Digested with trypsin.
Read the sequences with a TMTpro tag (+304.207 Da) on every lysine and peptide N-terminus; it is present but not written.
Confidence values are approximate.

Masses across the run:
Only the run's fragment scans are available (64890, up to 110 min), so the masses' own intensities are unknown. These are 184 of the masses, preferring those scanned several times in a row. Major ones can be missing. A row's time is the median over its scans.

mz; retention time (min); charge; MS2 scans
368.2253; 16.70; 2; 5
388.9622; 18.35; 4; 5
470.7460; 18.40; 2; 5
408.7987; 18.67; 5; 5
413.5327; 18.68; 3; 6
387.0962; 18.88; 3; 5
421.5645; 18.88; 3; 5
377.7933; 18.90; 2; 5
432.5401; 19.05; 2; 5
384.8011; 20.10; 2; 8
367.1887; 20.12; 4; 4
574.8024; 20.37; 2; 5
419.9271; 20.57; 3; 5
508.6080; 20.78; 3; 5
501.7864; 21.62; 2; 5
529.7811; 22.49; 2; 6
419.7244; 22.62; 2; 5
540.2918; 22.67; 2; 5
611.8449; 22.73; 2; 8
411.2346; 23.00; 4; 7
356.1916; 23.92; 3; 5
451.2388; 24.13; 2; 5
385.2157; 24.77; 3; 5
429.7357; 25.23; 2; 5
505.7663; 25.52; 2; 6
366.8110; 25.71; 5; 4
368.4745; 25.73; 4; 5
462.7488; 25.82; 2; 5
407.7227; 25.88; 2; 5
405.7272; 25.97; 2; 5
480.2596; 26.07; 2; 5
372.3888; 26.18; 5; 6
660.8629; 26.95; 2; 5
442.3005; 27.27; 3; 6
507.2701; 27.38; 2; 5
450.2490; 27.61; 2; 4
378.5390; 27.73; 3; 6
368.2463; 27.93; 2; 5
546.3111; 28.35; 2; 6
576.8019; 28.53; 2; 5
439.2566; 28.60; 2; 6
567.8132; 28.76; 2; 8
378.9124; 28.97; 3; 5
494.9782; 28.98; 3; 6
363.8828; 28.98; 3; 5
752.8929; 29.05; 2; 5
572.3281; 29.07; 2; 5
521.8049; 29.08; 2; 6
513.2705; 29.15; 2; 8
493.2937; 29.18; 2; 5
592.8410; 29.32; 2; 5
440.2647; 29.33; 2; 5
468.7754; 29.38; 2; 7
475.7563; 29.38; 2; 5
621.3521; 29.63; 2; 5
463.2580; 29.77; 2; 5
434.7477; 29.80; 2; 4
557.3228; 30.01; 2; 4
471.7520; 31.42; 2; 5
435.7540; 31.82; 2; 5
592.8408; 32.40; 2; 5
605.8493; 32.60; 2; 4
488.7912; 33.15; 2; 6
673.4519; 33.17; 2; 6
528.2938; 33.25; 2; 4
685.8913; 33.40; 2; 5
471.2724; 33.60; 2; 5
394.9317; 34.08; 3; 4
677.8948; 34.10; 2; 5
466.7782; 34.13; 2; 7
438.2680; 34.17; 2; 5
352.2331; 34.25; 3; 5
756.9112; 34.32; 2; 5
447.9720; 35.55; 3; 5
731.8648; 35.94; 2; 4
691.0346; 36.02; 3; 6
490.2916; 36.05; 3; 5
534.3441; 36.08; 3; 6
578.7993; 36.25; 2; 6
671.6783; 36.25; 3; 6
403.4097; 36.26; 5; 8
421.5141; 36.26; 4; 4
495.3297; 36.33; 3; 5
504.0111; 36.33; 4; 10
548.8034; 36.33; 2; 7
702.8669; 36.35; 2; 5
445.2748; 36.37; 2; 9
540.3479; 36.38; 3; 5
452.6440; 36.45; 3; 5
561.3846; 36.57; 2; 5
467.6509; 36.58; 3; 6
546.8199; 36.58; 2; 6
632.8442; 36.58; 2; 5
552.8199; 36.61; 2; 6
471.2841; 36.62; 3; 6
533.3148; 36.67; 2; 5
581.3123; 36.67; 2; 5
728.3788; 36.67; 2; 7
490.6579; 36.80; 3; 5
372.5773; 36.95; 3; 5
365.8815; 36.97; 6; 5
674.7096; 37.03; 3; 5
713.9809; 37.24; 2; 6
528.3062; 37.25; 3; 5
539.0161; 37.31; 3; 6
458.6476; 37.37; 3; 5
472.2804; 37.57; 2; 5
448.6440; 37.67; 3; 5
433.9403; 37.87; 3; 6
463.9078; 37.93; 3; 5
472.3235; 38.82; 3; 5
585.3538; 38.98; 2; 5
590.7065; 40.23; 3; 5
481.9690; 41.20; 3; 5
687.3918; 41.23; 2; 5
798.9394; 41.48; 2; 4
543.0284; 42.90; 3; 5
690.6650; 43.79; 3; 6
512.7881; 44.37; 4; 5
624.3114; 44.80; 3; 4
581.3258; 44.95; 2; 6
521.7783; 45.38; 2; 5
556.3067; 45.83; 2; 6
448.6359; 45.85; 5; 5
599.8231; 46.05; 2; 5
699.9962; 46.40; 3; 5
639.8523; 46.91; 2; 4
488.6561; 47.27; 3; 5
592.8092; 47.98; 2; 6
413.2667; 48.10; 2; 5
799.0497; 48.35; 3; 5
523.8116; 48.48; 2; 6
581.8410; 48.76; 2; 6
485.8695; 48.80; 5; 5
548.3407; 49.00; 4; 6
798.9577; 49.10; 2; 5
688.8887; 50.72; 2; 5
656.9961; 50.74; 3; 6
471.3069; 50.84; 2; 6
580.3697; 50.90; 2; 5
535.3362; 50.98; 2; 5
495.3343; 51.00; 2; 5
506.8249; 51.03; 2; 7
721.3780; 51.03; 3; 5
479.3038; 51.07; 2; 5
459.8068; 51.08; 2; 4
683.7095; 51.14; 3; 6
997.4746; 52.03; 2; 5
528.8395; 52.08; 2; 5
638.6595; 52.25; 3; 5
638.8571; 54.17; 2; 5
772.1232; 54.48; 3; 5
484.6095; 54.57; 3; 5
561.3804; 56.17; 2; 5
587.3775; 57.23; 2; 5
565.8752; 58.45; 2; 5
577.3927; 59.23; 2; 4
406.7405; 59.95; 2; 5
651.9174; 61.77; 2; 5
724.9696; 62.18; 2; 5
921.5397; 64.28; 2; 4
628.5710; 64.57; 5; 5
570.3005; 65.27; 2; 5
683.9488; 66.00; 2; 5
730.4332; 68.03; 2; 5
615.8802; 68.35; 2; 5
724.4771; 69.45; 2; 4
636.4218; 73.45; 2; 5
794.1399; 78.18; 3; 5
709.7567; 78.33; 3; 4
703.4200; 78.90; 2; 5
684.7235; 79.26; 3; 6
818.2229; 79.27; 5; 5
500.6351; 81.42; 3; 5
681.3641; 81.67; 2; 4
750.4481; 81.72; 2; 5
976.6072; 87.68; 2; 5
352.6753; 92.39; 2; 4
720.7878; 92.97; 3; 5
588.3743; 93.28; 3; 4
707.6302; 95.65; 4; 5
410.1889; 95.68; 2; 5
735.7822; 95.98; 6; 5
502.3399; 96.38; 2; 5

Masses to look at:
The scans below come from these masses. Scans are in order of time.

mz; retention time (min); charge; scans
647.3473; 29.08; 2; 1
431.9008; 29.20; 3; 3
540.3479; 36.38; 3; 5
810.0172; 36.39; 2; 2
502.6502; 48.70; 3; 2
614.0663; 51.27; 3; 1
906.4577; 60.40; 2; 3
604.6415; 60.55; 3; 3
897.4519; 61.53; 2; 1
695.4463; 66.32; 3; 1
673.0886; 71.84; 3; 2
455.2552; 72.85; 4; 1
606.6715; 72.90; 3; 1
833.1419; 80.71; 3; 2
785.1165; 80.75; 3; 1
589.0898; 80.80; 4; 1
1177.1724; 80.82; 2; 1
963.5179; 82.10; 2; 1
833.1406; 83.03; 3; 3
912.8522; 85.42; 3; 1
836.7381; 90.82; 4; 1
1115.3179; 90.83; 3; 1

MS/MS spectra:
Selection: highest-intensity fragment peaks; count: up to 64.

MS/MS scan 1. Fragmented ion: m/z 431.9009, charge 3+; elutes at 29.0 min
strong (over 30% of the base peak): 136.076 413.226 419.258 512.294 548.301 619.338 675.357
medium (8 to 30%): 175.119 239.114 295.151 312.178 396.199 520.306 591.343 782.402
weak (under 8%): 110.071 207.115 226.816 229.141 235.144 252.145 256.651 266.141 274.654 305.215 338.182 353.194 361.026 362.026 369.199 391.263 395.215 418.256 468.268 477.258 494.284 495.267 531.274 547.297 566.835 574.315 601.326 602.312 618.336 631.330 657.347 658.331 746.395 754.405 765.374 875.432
ID: NEAYVTHR
Probability correct: 99%
Explained peaks:
- 175.119: y1+ +R
- 312.178: y2+ +H
- 413.226: y3+ +T
- 207.115: y3++
- 512.294: y4+ +V
- 256.651: y4++
- 675.357: y5+ +Y
- 338.182: y5++
- 746.395: y6+ +A
- 875.432: y7+ +E
- 419.258: b1+ +N
- 548.301: b2+ +E
- 619.338: b3+ +A
- 782.402: b4+ +Y
- 295.151: y2-NH3+
- 395.215: y3-H2O+
- 396.199: y3-NH3+
- 494.284: y4-H2O+
- 495.267: y4-NH3+
- 657.347: y5-H2O+
- 658.331: y5-NH3+
- 531.274: b2-NH3+
- 601.326: b3-H2O+
- 602.312: b3-NH3+
- 765.374: b4-NH3+
- 391.263: a1+
- 520.306: a2+
- 591.343: a3+
- 754.405: a4+
- 239.114: internal TH
- 110.071: immonium H
- 136.076: immonium Y
- 305.215: whole tag

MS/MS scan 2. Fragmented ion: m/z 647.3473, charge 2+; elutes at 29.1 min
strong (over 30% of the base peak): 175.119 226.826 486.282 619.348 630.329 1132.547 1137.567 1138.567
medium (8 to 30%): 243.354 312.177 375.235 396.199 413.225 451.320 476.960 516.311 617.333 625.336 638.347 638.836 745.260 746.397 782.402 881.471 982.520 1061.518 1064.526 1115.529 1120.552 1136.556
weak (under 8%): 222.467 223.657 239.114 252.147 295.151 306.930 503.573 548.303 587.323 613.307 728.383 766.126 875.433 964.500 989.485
The same neutral mass as scan 1, in a different charge state and at about the same time. The peaks in common include that scan's b2+, b3+, b4+, y1+, y2+, y3+, y6+ and y7+.
ID: NEAYVTHR
Probability correct: 99%
Explained peaks:
- 175.119: y1+ +R
- 312.177: y2+ +H
- 413.225: y3+ +T
- 746.397: y6+ +AYV
- 875.433: y7+ +E
- 548.303: b2+ +NE
- 619.348: b3+ +A
- 782.402: b4+ +Y
- 881.471: b5+ +V
- 982.520: b6+ +T
- 295.151: y2-NH3+
- 396.199: y3-NH3+
- 728.383: y6-H2O+
- 964.500: b6-H2O+
- 638.347: parent-H2O++
- 638.836: parent-NH3++

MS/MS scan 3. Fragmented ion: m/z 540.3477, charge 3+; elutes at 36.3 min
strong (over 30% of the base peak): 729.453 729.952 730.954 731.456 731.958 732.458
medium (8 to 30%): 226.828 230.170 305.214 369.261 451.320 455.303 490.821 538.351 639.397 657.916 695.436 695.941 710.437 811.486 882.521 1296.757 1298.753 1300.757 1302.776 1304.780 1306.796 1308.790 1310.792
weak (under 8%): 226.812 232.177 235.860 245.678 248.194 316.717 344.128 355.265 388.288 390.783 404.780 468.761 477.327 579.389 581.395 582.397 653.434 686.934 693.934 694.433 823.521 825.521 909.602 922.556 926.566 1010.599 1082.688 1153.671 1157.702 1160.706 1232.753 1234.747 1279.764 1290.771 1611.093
ID: KATATSK
Probability correct: 90%
Explained peaks:
- 451.320: y1+ +K
- 538.351: y2+ +S
- 639.397: y3+ +T
- 710.437: y4+ +A
- 811.486: y5+ +T
- 882.521: y6+ +A
- 369.261: b1++ +K
- 404.780: b2++ +A
- 909.602: b3+ +T
- 455.303: b3++
- 490.821: b4++ +A
- 305.214: whole tag

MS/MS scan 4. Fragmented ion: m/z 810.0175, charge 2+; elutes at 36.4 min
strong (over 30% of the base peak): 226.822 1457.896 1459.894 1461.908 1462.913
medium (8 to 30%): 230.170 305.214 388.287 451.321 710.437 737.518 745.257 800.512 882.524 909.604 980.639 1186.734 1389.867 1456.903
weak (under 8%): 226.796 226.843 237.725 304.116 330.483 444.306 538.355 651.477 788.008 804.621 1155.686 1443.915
The same neutral mass as scan 3, in a different charge state and at about the same time. The peaks in common include that scan's b3+, y1+, y2+, y4+ and y6+.
ID: KATATSK
Probability correct: 99%
Explained peaks:
- 451.321: y1+ +K
- 538.355: y2+ +S
- 710.437: y4+ +AT
- 882.524: y6+ +AT
- 737.518: b1+ +K
- 909.604: b3+ +AT
- 980.639: b4+ +A
- 305.214: whole tag

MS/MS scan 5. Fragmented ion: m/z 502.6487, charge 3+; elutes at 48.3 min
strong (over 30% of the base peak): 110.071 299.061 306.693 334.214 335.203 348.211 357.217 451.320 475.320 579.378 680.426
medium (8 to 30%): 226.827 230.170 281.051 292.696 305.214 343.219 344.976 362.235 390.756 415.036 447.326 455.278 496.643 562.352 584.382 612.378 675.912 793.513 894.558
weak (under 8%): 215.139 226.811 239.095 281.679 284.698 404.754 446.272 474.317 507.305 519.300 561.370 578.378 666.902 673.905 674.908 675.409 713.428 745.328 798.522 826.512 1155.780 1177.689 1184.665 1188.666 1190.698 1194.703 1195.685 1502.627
ID: GLHTLTQK
Probability correct: 99%
Explained peaks:
- 451.320: y1+ +K
- 579.378: y2+ +Q
- 680.426: y3+ +T
- 793.513: y4+ +L
- 894.558: y5+ +T
- 362.235: b1+ +G
- 475.320: b2+ +L
- 612.378: b3+ +H
- 306.693: b3++
- 713.428: b4+ +T
- 357.217: b4++
- 826.512: b5+ +L
- 561.370: y2-H2O+
- 562.352: y2-NH3+
- 281.679: y2-NH3++
- 507.305: y6-H2O++
- 348.211: b4-H2O++
- 404.754: b5-H2O++
- 455.278: b6-H2O++
- 447.326: a2+
- 584.382: a3+
- 496.643: parent-H2O+++
- 215.139: internal TL
- 110.071: immonium H
- 305.214: whole tag

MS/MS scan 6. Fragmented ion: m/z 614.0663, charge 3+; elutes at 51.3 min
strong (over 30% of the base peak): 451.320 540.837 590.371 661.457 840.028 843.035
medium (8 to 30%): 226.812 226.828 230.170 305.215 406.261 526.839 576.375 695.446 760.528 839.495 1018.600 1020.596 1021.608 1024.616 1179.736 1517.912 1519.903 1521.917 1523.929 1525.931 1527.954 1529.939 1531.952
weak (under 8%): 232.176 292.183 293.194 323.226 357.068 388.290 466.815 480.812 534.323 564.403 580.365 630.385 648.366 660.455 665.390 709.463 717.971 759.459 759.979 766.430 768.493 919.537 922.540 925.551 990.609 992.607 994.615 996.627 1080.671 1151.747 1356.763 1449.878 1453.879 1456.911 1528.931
ID: TQNKVPLK
Probability correct: 99%
Explained peaks:
- 451.320: y1+ +K
- 564.403: y2+ +L
- 661.457: y3+ +P
- 760.528: y4+ +V
- 717.971: y7++ +QNK
- 406.261: b1+ +T
- 534.323: b2+ +Q
- 648.366: b3+ +N
- 1080.671: b4+ +K
- 540.837: b4++
- 1179.736: b5+ +V
- 590.371: b5++
- 695.446: b7++ +PL
- 709.463: y7-NH3++
- 630.385: b6-NH3++
- 1151.747: a5+
- 305.215: whole tag

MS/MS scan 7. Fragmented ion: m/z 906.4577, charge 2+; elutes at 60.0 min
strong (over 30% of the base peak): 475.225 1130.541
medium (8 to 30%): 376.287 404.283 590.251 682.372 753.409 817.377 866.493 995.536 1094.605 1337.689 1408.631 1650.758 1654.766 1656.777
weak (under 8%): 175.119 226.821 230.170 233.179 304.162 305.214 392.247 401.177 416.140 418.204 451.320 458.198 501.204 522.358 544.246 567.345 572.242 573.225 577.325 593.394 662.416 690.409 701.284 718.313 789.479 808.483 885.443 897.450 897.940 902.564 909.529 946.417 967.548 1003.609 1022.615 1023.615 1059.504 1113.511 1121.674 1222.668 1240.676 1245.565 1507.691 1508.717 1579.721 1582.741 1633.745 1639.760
ID: VYDALEVQN[Deamidated]GNER
Probability correct: 99%
Explained peaks:
- 175.119: y1+ +R
- 304.162: y2+ +E
- 418.204: y3+ +N
- 475.225: y4+ +G
- 590.251: y5+ +N[Deamidated]
- 718.313: y6+ +Q
- 817.377: y7+ +V
- 946.417: y8+ +E
- 1059.504: y9+ +L
- 1130.541: y10+ +A
- 1245.565: y11+ +D
- 1408.631: y12+ +Y
- 404.283: b1+ +V
- 567.345: b2+ +Y
- 682.372: b3+ +D
- 753.409: b4+ +A
- 866.493: b5+ +L
- 995.536: b6+ +E
- 1094.605: b7+ +V
- 1222.668: b8+ +Q
- 1337.689: b9+ +N[Deamidated]
- 401.177: y3-NH3+
- 458.198: y4-NH3+
- 572.242: y5-H2O+
- 573.225: y5-NH3+
- 701.284: y6-NH3+
- 1113.511: y10-NH3+
- 376.287: a1+
- 897.450: parent-H2O++
- 897.940: parent-NH3++
- 416.140: internal N[Deamidated]GNE
- 305.214: whole tag

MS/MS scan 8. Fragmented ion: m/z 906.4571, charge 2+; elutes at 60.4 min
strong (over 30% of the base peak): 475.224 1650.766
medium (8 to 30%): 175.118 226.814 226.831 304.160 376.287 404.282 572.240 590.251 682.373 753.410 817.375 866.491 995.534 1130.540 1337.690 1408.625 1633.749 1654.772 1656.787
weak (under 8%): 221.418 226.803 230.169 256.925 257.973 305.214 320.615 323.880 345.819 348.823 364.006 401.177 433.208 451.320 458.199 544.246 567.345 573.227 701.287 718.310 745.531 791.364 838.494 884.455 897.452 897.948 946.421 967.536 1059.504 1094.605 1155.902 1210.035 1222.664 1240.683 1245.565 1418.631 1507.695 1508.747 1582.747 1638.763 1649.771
The same precursor as scan 7 and at about the same time. Recurring here: that scan's y5+, y6+, y7+, y8+, y9+, y10+, y11+ and y12+.
ID: VYDALEVQN[Deamidated]GNER
Probability correct: 99%
Explained peaks:
- 175.118: y1+ +R
- 304.160: y2+ +E
- 475.224: y4+ +GN
- 590.251: y5+ +N[Deamidated]
- 718.310: y6+ +Q
- 817.375: y7+ +V
- 946.421: y8+ +E
- 1059.504: y9+ +L
- 1130.540: y10+ +A
- 1245.565: y11+ +D
- 1408.625: y12+ +Y
- 404.282: b1+ +V
- 567.345: b2+ +Y
- 682.373: b3+ +D
- 753.410: b4+ +A
- 866.491: b5+ +L
- 995.534: b6+ +E
- 1094.605: b7+ +V
- 1222.664: b8+ +Q
- 1337.690: b9+ +N[Deamidated]
- 1508.747: b11+ +GN
- 401.177: y3-NH3+
- 458.199: y4-NH3+
- 572.240: y5-H2O+
- 573.227: y5-NH3+
- 701.287: y6-NH3+
- 376.287: a1+
- 838.494: a5+
- 967.536: a6+
- 897.452: parent-H2O++
- 897.948: parent-NH3++
- 305.214: whole tag

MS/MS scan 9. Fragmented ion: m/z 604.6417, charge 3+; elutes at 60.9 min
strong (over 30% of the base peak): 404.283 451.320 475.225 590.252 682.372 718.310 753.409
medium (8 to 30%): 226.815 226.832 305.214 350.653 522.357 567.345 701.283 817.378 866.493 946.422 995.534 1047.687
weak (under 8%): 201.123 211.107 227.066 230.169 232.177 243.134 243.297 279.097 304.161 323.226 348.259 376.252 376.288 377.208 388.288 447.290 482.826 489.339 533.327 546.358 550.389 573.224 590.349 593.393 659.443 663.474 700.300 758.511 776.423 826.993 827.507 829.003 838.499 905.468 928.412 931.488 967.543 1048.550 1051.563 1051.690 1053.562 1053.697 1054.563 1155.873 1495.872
The same neutral mass as scan 7, in a different charge state. The peaks in common include that scan's b5+, b6+, y2+, y4+, y5+, y6+, y7+ and y8+.
ID: VYDALEVQN[Deamidated]GNER
Probability correct: 99%
Explained peaks:
- 304.161: y2+ +ER
- 475.225: y4+ +GN
- 590.252: y5+ +N[Deamidated]
- 718.310: y6+ +Q
- 817.378: y7+ +V
- 946.422: y8+ +E
- 404.283: b1+ +V
- 567.345: b2+ +Y
- 682.372: b3+ +D
- 753.409: b4+ +A
- 866.493: b5+ +L
- 995.534: b6+ +E
- 573.224: y5-NH3+
- 700.300: y6-H2O+
- 701.283: y6-NH3+
- 350.653: y6-H2O++
- 928.412: y8-H2O+
- 376.288: a1+
- 838.499: a5+
- 967.543: a6+
- 243.134: internal LE
- 279.097: internal YD
- 305.214: whole tag

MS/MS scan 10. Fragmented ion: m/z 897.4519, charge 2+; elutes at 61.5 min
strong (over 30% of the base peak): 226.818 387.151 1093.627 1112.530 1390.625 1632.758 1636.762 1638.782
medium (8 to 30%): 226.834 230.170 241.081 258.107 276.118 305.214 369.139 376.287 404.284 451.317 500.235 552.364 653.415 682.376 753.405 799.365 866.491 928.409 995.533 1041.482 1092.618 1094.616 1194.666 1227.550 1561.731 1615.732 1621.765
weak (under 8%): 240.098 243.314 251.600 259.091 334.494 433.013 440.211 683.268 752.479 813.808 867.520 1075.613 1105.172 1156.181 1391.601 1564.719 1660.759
ID: VYDALEVQN[Ammonia-loss]GNER
Probability correct: 30%
Competing matches: VYDALEVQNGN[Ammonia-loss]ER (30%); VYDALEVQ[Ammonia-loss]NGNER (15%)
Too few site-determining ions to place the modification firmly.
Explained peaks (top candidate):
- 799.365: y7+
- 928.409: y8+ +E
- 1041.482: y9+ +L
- 1112.530: y10+ +A
- 1227.550: y11+ +D
- 1390.625: y12+ +Y
- 404.284: b1+ +V
- 682.376: b3+ +YD
- 753.405: b4+ +A
- 866.491: b5+ +L
- 995.533: b6+ +E
- 1094.616: b7+ +V
- 683.268: y6-NH3+
- 376.287: a1+
- 305.214: whole tag

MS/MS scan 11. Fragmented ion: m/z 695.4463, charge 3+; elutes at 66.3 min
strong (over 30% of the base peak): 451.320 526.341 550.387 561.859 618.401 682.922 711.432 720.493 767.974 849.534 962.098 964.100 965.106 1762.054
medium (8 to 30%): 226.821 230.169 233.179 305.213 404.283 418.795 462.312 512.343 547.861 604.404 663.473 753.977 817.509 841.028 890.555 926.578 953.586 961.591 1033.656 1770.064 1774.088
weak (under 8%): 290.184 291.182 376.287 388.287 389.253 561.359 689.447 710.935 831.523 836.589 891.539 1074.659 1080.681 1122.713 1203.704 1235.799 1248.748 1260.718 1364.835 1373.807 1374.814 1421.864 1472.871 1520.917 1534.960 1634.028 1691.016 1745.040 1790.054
ID: VKSQAIEGLVK
Probability correct: 99%
Explained peaks:
- 451.320: y1+ +K
- 550.387: y2+ +V
- 663.473: y3+ +L
- 720.493: y4+ +G
- 849.534: y5+ +E
- 1033.656: y7+ +AI
- 1248.748: y9+ +SQ
- 841.028: y10++ +K
- 404.283: b1+ +V
- 836.589: b2+ +K
- 418.795: b2++
- 462.312: b3++ +S
- 526.341: b4++ +Q
- 1122.713: b5+ +A
- 561.859: b5++
- 1235.799: b6+ +I
- 618.401: b6++
- 1364.835: b7+ +E
- 682.922: b7++
- 1421.864: b8+ +G
- 711.432: b8++
- 767.974: b9++ +L
- 817.509: b10++ +V
- 831.523: y5-H2O+
- 376.287: a1+
- 689.447: parent-H2O+++
- 305.213: whole tag

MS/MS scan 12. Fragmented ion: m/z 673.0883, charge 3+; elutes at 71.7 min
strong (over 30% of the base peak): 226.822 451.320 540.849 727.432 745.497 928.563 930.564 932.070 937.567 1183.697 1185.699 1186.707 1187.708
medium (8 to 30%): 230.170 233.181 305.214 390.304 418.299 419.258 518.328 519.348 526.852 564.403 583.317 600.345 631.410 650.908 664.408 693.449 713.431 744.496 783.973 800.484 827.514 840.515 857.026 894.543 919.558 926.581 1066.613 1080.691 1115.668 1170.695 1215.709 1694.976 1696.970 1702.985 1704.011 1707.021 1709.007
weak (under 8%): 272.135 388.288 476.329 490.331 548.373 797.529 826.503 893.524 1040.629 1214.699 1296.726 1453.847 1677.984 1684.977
ID: LTKEPFEIK
Probability correct: 99%
Explained peaks:
- 451.320: y1+ +K
- 564.403: y2+ +I
- 693.449: y3+ +E
- 840.515: y4+ +F
- 937.567: y5+ +P
- 1066.613: y6+ +E
- 800.484: y8++ +TK
- 418.299: b1+ +L
- 519.348: b2+ +T
- 476.329: b3++ +K
- 1080.691: b4+ +E
- 540.849: b4++
- 1453.847: b7+ +PFE
- 727.432: b7++
- 783.973: b8++ +I
- 919.558: y5-H2O+
- 390.304: a1+
- 305.214: whole tag

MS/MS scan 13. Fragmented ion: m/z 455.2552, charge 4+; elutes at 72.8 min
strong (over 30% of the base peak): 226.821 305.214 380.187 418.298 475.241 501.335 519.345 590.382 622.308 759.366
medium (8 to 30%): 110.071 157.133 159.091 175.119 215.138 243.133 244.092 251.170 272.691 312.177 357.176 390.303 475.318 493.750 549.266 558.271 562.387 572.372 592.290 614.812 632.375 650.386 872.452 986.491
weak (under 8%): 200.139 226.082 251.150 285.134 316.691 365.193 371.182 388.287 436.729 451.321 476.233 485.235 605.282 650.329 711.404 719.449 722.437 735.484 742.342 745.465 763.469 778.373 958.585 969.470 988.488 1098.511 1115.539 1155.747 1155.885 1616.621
ID: LTALENLHFYHR
Probability correct: 99%
Explained peaks:
- 175.119: y1+ +R
- 312.177: y2+ +H
- 475.241: y3+ +Y
- 622.308: y4+ +F
- 759.366: y5+ +H
- 380.187: y5++
- 872.452: y6+ +L
- 436.729: y6++
- 986.491: y7+ +N
- 493.750: y7++
- 1115.539: y8+ +E
- 558.271: y8++
- 614.812: y9++ +L
- 650.329: y10++ +A
- 418.298: b1+ +L
- 519.345: b2+ +T
- 590.382: b3+ +A
- 605.282: y4-NH3+
- 742.342: y5-NH3+
- 969.470: y7-NH3+
- 485.235: y7-NH3++
- 1098.511: y8-NH3+
- 549.266: y8-H2O++
- 501.335: b2-H2O+
- 572.372: b3-H2O+
- 390.303: a1+
- 562.387: a3+
- 215.138: internal LE-CO
- 226.082: internal EN-H2O
- 243.133: internal LE
- 244.092: internal EN
- 251.150: internal LH
- 285.134: internal HF
- 357.176: internal LEN
- 365.193: internal NLH
- 110.071: immonium H
- 305.214: whole tag

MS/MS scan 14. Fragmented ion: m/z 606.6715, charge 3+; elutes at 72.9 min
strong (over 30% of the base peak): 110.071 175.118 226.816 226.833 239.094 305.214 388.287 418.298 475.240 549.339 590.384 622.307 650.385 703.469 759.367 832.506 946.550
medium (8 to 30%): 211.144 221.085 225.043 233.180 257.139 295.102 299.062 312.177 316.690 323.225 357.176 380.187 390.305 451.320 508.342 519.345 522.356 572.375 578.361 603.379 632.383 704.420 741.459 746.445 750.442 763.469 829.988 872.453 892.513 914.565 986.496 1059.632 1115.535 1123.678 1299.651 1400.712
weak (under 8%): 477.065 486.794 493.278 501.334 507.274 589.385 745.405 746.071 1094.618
Same neutral mass as scan 13, in a different charge state and at about the same time. Recurring here: that scan's y2+, y3+, y4+, y5+, y5++, y6+, y7+ and y8+.
ID: LTALENLHFYHR
Probability correct: 99%
Explained peaks:
- 175.118: y1+ +R
- 312.177: y2+ +H
- 475.240: y3+ +Y
- 622.307: y4+ +F
- 759.367: y5+ +H
- 380.187: y5++
- 872.453: y6+ +L
- 986.496: y7+ +N
- 1115.535: y8+ +E
- 1299.651: y10+ +AL
- 1400.712: y11+ +T
- 418.298: b1+ +L
- 519.345: b2+ +T
- 590.384: b3+ +A
- 703.469: b4+ +L
- 832.506: b5+ +E
- 946.550: b6+ +N
- 1059.632: b7+ +L
- 501.334: b2-H2O+
- 572.375: b3-H2O+
- 745.405: b10-NH3++
- 390.305: a1+
- 357.176: internal LEN
- 110.071: immonium H
- 305.214: whole tag

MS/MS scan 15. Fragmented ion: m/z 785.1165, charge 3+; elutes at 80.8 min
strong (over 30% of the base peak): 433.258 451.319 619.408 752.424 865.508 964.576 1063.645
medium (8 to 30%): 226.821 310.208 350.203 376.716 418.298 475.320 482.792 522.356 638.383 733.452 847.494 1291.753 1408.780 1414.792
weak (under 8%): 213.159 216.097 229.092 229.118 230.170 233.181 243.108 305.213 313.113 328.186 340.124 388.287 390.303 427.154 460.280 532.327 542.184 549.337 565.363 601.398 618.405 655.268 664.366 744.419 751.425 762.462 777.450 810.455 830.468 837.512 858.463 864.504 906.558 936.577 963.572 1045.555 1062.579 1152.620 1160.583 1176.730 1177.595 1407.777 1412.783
ID: LGYNLVVLDSQNNPAK
Probability correct: 99%
Explained peaks:
- 451.319: y1+ +K
- 522.356: y2+ +A
- 619.408: y3+ +P
- 310.208: y3++
- 733.452: y4+ +N
- 847.494: y5+ +N
- 1062.579: y7+ +SQ
- 418.298: b1+ +L
- 475.320: b2+ +G
- 638.383: b3+ +Y
- 752.424: b4+ +N
- 865.508: b5+ +L
- 964.576: b6+ +V
- 1063.645: b7+ +V
- 1176.730: b8+ +L
- 1291.753: b9+ +D
- 601.398: y3-H2O+
- 830.468: y5-NH3+
- 1045.555: y7-NH3+
- 1160.583: y8-NH3+
- 390.303: a1+
- 837.512: a5+
- 936.577: a6+
- 213.159: internal LV
- 216.097: internal SQ
- 229.092: internal NN
- 229.118: internal LD
- 243.108: internal QN
- 328.186: internal VLD
- 305.213: whole tag

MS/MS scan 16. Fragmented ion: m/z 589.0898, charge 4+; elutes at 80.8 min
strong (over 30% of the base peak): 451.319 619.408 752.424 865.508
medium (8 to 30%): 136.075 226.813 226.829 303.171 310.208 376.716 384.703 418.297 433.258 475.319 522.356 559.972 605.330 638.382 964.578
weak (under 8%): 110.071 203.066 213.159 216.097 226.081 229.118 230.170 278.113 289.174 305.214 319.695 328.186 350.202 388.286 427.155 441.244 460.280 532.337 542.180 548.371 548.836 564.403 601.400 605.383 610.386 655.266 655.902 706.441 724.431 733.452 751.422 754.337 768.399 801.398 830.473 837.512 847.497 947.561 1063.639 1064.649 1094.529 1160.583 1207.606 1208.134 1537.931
The same neutral mass as scan 15, at another charge and at about the same time. Shared peaks include that scan's b6+, b7+, y1+, y2+, y3+, y3++, y4+ and y5+.
ID: LGYNLVVLDSQNNPAK
Probability correct: 99%
Explained peaks:
- 451.319: y1+ +K
- 522.356: y2+ +A
- 619.408: y3+ +P
- 310.208: y3++
- 733.452: y4+ +N
- 847.497: y5+ +N
- 418.297: b1+ +L
- 475.319: b2+ +G
- 638.382: b3+ +Y
- 752.424: b4+ +N
- 865.508: b5+ +L
- 964.578: b6+ +V
- 1063.639: b7+ +V
- 601.400: y3-H2O+
- 830.473: y5-NH3+
- 1160.583: y8-NH3+
- 610.386: a3+
- 724.431: a4+
- 837.512: a5+
- 203.066: internal DS
- 213.159: internal LV
- 216.097: internal SQ
- 229.118: internal LD
- 278.113: internal YN
- 328.186: internal VLD
- 136.075: immonium Y
- 305.214: whole tag
- 1064.649: b7+ isotope

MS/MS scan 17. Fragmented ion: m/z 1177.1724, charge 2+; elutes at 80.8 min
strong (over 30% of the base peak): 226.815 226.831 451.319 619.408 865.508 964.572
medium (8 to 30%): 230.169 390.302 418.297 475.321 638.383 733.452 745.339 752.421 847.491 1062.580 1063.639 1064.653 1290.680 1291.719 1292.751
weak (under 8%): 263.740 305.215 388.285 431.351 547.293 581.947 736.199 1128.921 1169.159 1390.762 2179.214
The same neutral mass as scan 16, at another charge and at about the same time. The peaks in common include that scan's b4+, b5+, b6+, b7+, y1+, y3+, y4+ and y5+.
ID: LGYNLVVLDSQNNPAK
Probability correct: 99%
Explained peaks:
- 451.319: y1+ +K
- 619.408: y3+ +PA
- 733.452: y4+ +N
- 847.491: y5+ +N
- 1062.580: y7+ +SQ
- 1290.680: y9+ +LD
- 418.297: b1+ +L
- 475.321: b2+ +G
- 638.383: b3+ +Y
- 752.421: b4+ +N
- 865.508: b5+ +L
- 964.572: b6+ +V
- 1063.639: b7+ +V
- 390.302: a1+
- 305.215: whole tag

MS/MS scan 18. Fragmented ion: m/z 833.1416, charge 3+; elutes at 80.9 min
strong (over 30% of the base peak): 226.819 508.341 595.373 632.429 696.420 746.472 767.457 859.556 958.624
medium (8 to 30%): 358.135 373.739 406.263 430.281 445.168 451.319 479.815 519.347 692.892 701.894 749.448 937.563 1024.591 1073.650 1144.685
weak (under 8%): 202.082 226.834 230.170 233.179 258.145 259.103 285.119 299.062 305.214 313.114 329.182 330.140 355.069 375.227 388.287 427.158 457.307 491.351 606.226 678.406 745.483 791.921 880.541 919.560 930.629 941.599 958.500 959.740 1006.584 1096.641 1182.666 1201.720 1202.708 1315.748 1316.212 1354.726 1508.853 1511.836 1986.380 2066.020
ID: TILNLVN[Deamidated]AGNSASGLATSGK
Probability correct: 99%
Explained peaks:
- 451.319: y1+ +K
- 508.341: y2+ +G
- 595.373: y3+ +S
- 696.420: y4+ +T
- 767.457: y5+ +A
- 880.541: y6+ +L
- 937.563: y7+ +G
- 1024.591: y8+ +S
- 1182.666: y10+ +SA
- 406.263: b1+ +T
- 519.347: b2+ +I
- 632.429: b3+ +L
- 746.472: b4+ +N
- 859.556: b5+ +L
- 958.624: b6+ +V
- 1073.650: b7+ +N[Deamidated]
- 1144.685: b8+ +A
- 1201.720: b9+ +G
- 1315.748: b10+ +N
- 678.406: y4-H2O+
- 749.448: y5-H2O+
- 375.227: y5-H2O++
- 919.560: y7-H2O+
- 1006.584: y8-H2O+
- 941.599: b6-NH3+
- 491.351: a2+
- 930.629: a6+
- 202.082: internal NS
- 258.145: internal SGL
- 259.103: internal GNS
- 329.182: internal ASGL
- 330.140: internal AGNS
- 358.135: internal N[Deamidated]AGN
- 305.214: whole tag

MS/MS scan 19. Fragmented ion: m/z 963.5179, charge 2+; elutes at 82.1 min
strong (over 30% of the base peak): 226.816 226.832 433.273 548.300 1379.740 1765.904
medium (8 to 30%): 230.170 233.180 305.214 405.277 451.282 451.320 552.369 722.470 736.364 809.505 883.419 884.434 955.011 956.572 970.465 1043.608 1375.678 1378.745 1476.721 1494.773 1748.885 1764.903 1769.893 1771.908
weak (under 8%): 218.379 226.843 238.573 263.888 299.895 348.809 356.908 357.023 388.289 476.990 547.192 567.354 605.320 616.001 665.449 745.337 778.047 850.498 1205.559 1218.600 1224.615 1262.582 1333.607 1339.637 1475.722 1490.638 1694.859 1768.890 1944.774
ID: QN[Deamidated]GMFSFSGLTK
Probability correct: 99%
Explained peaks:
- 451.320: y1+ +K
- 552.369: y2+ +T
- 665.449: y3+ +L
- 722.470: y4+ +G
- 809.505: y5+ +S
- 956.572: y6+ +F
- 1043.608: y7+ +S
- 1378.745: y10+ +GMF
- 433.273: b1+ +Q
- 548.300: b2+ +N[Deamidated]
- 605.320: b3+ +G
- 736.364: b4+ +M
- 883.419: b5+ +F
- 970.465: b6+ +S
- 1475.722: b11+
- 1476.721: y11-NH3+
- 405.277: a1+
- 955.011: parent-NH3++
- 305.214: whole tag

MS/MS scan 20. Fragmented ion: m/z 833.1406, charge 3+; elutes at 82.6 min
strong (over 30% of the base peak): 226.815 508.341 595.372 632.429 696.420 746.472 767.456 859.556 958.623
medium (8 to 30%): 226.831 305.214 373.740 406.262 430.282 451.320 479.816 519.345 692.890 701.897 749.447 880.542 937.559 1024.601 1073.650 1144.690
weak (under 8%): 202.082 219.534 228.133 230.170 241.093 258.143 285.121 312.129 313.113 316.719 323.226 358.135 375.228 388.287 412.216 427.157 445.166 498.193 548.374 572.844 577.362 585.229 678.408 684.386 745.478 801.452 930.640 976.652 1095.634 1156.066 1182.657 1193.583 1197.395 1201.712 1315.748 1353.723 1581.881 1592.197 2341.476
Same precursor as scan 18, but 2 min later. Shared peaks include scan 18's y2+, y3+, y4+, y5+, y6+, y7+, y8+ and y10+.
ID: TILNLVN[Deamidated]AGNSASGLATSGK
Probability correct: 99%
Explained peaks:
- 451.320: y1+ +K
- 508.341: y2+ +G
- 595.372: y3+ +S
- 696.420: y4+ +T
- 767.456: y5+ +A
- 880.542: y6+ +L
- 937.559: y7+ +G
- 1024.601: y8+ +S
- 1095.634: y9+ +A
- 1182.657: y10+ +S
- 1353.723: y12+ +GN
- 406.262: b1+ +T
- 519.345: b2+ +I
- 632.429: b3+ +L
- 746.472: b4+ +N
- 859.556: b5+ +L
- 958.623: b6+ +V
- 1073.650: b7+ +N[Deamidated]
- 1144.690: b8+ +A
- 1201.712: b9+ +G
- 1315.748: b10+ +N
- 577.362: y3-H2O+
- 678.408: y4-H2O+
- 749.447: y5-H2O+
- 375.228: y5-H2O++
- 202.082: internal NS
- 228.133: internal LN
- 258.143: internal SGL
- 358.135: internal N[Deamidated]AGN
- 305.214: whole tag

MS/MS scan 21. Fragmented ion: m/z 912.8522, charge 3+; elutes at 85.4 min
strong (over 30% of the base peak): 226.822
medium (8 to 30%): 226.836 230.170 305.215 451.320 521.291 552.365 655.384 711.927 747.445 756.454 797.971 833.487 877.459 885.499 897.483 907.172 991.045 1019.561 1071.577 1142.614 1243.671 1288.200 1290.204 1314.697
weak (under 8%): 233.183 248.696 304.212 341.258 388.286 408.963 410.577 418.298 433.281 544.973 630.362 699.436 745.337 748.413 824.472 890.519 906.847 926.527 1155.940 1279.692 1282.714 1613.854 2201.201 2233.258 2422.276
ID: SELNEKLATAWEGFTK
Probability correct: 99%
Explained peaks:
- 451.320: y1+ +K
- 552.365: y2+ +T
- 699.436: y3+ +F
- 756.454: y4+ +G
- 885.499: y5+ +E
- 1071.577: y6+ +W
- 1142.614: y7+ +A
- 1243.671: y8+ +T
- 1314.697: y9+ +A
- 521.291: b2+ +SE
- 748.413: b4+ +LN
- 877.459: b5+ +E
- 655.384: b6++ +K
- 711.927: b7++ +L
- 747.445: b8++ +A
- 797.971: b9++ +T
- 833.487: b10++ +A
- 926.527: b11++ +W
- 991.045: b12++ +E
- 1019.561: b13++ +G
- 824.472: b10-H2O++
- 906.847: parent-H2O+++
- 907.172: parent-NH3+++
- 305.215: whole tag

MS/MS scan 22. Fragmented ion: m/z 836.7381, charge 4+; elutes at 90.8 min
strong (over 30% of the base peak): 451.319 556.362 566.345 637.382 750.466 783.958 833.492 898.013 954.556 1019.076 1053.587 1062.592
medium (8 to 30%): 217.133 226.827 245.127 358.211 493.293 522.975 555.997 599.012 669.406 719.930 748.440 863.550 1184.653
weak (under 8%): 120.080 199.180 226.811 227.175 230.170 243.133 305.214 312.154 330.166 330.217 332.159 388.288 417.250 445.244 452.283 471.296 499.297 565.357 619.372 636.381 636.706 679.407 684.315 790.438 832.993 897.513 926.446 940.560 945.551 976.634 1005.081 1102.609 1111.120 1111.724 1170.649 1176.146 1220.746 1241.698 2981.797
ID: FINKPETGAVELESPFILLADK
Probability correct: 99%
Explained peaks:
- 451.319: y1+ +K
- 566.345: y2+ +D
- 637.382: y3+ +A
- 750.466: y4+ +L
- 863.550: y5+ +L
- 976.634: y6+ +I
- 1220.746: y8+ +PF
- 452.283: b1+ +F
- 679.407: b3+ +IN
- 556.362: b4++ +K
- 669.406: b6++ +PE
- 719.930: b7++ +T
- 748.440: b8++ +G
- 783.958: b9++ +A
- 833.492: b10++ +V
- 898.013: b11++ +E
- 954.556: b12++ +L
- 1019.076: b13++ +E
- 1062.592: b14++ +S
- 1111.120: b15++ +P
- 1184.653: b16++ +F
- 619.372: y3-H2O+
- 945.551: b12-H2O++
- 1053.587: b14-H2O++
- 1102.609: b15-NH3++
- 1176.146: b16-NH3++
- 199.180: internal IL-CO
- 217.133: internal PF-CO
- 227.175: internal IL
- 243.133: internal EL
- 245.127: internal PF
- 312.154: internal LES-H2O
- 330.166: internal LES
- 332.159: internal SPF
- 358.211: internal PFI
- 445.244: internal SPFI
- 471.296: internal PFIL
- 120.080: immonium F
- 305.214: whole tag

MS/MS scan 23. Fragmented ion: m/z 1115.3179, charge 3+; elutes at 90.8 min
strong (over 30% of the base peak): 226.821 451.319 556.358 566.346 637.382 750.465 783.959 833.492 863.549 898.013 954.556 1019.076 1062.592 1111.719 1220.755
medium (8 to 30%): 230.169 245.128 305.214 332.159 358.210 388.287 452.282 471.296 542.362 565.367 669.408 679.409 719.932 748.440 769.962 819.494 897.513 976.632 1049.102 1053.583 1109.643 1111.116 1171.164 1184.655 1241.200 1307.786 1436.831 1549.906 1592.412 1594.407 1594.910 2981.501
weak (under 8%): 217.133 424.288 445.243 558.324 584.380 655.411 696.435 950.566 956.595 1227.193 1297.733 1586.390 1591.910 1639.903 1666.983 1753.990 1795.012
Same neutral mass as scan 22, at another charge and at about the same time. Recurring here: scan 22's b16++, y1+, y2+, y3+, y4+, y5+, y6+ and y8+.
ID: FINKPETGAVELESPFILLADK
Probability correct: 99%
Explained peaks:
- 451.319: y1+ +K
- 566.346: y2+ +D
- 637.382: y3+ +A
- 750.465: y4+ +L
- 863.549: y5+ +L
- 976.632: y6+ +I
- 1220.755: y8+ +PF
- 1307.786: y9+ +S
- 1436.831: y10+ +E
- 1549.906: y11+ +L
- 452.282: b1+ +F
- 565.367: b2+ +I
- 679.409: b3+ +N
- 1111.719: b4+ +K
- 556.358: b4++
- 669.408: b6++ +PE
- 719.932: b7++ +T
- 748.440: b8++ +G
- 783.959: b9++ +A
- 833.492: b10++ +V
- 1795.012: b11+ +E
- 898.013: b11++
- 954.556: b12++ +L
- 1019.076: b13++ +E
- 1062.592: b14++ +S
- 1111.116: b15++ +P
- 1184.655: b16++ +F
- 1241.200: b17++ +I
- 1297.733: b18++ +L
- 1053.583: b14-H2O++
- 424.288: a1+
- 1109.643: parent-NH3+++
- 217.133: internal PF-CO
- 245.128: internal PF
- 332.159: internal SPF
- 358.210: internal PFI
- 445.243: internal SPFI
- 471.296: internal PFIL
- 584.380: internal PFILL
- 655.411: internal PFILLA
- 305.214: whole tag

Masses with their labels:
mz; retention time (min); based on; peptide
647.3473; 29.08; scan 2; NEAYVTHR
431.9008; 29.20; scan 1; NEAYVTHR
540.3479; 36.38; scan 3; KATATSK
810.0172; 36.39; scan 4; KATATSK
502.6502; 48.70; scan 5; GLHTLTQK
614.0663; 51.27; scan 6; TQNKVPLK
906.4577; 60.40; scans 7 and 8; VYDALEVQN[Deamidated]GNER
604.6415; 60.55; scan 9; VYDALEVQN[Deamidated]GNER
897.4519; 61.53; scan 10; VYDALEVQN[Ammonia-loss]GNER (only a guess)
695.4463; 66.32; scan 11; VKSQAIEGLVK
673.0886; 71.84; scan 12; LTKEPFEIK
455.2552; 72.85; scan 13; LTALENLHFYHR
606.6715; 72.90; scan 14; LTALENLHFYHR
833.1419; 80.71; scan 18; TILNLVN[Deamidated]AGNSASGLATSGK
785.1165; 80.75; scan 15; LGYNLVVLDSQNNPAK
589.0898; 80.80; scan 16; LGYNLVVLDSQNNPAK
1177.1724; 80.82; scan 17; LGYNLVVLDSQNNPAK
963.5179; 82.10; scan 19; QN[Deamidated]GMFSFSGLTK
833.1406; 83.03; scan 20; TILNLVN[Deamidated]AGNSASGLATSGK
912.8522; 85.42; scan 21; SELNEKLATAWEGFTK
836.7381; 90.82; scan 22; FINKPETGAVELESPFILLADK
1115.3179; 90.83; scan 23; FINKPETGAVELESPFILLADK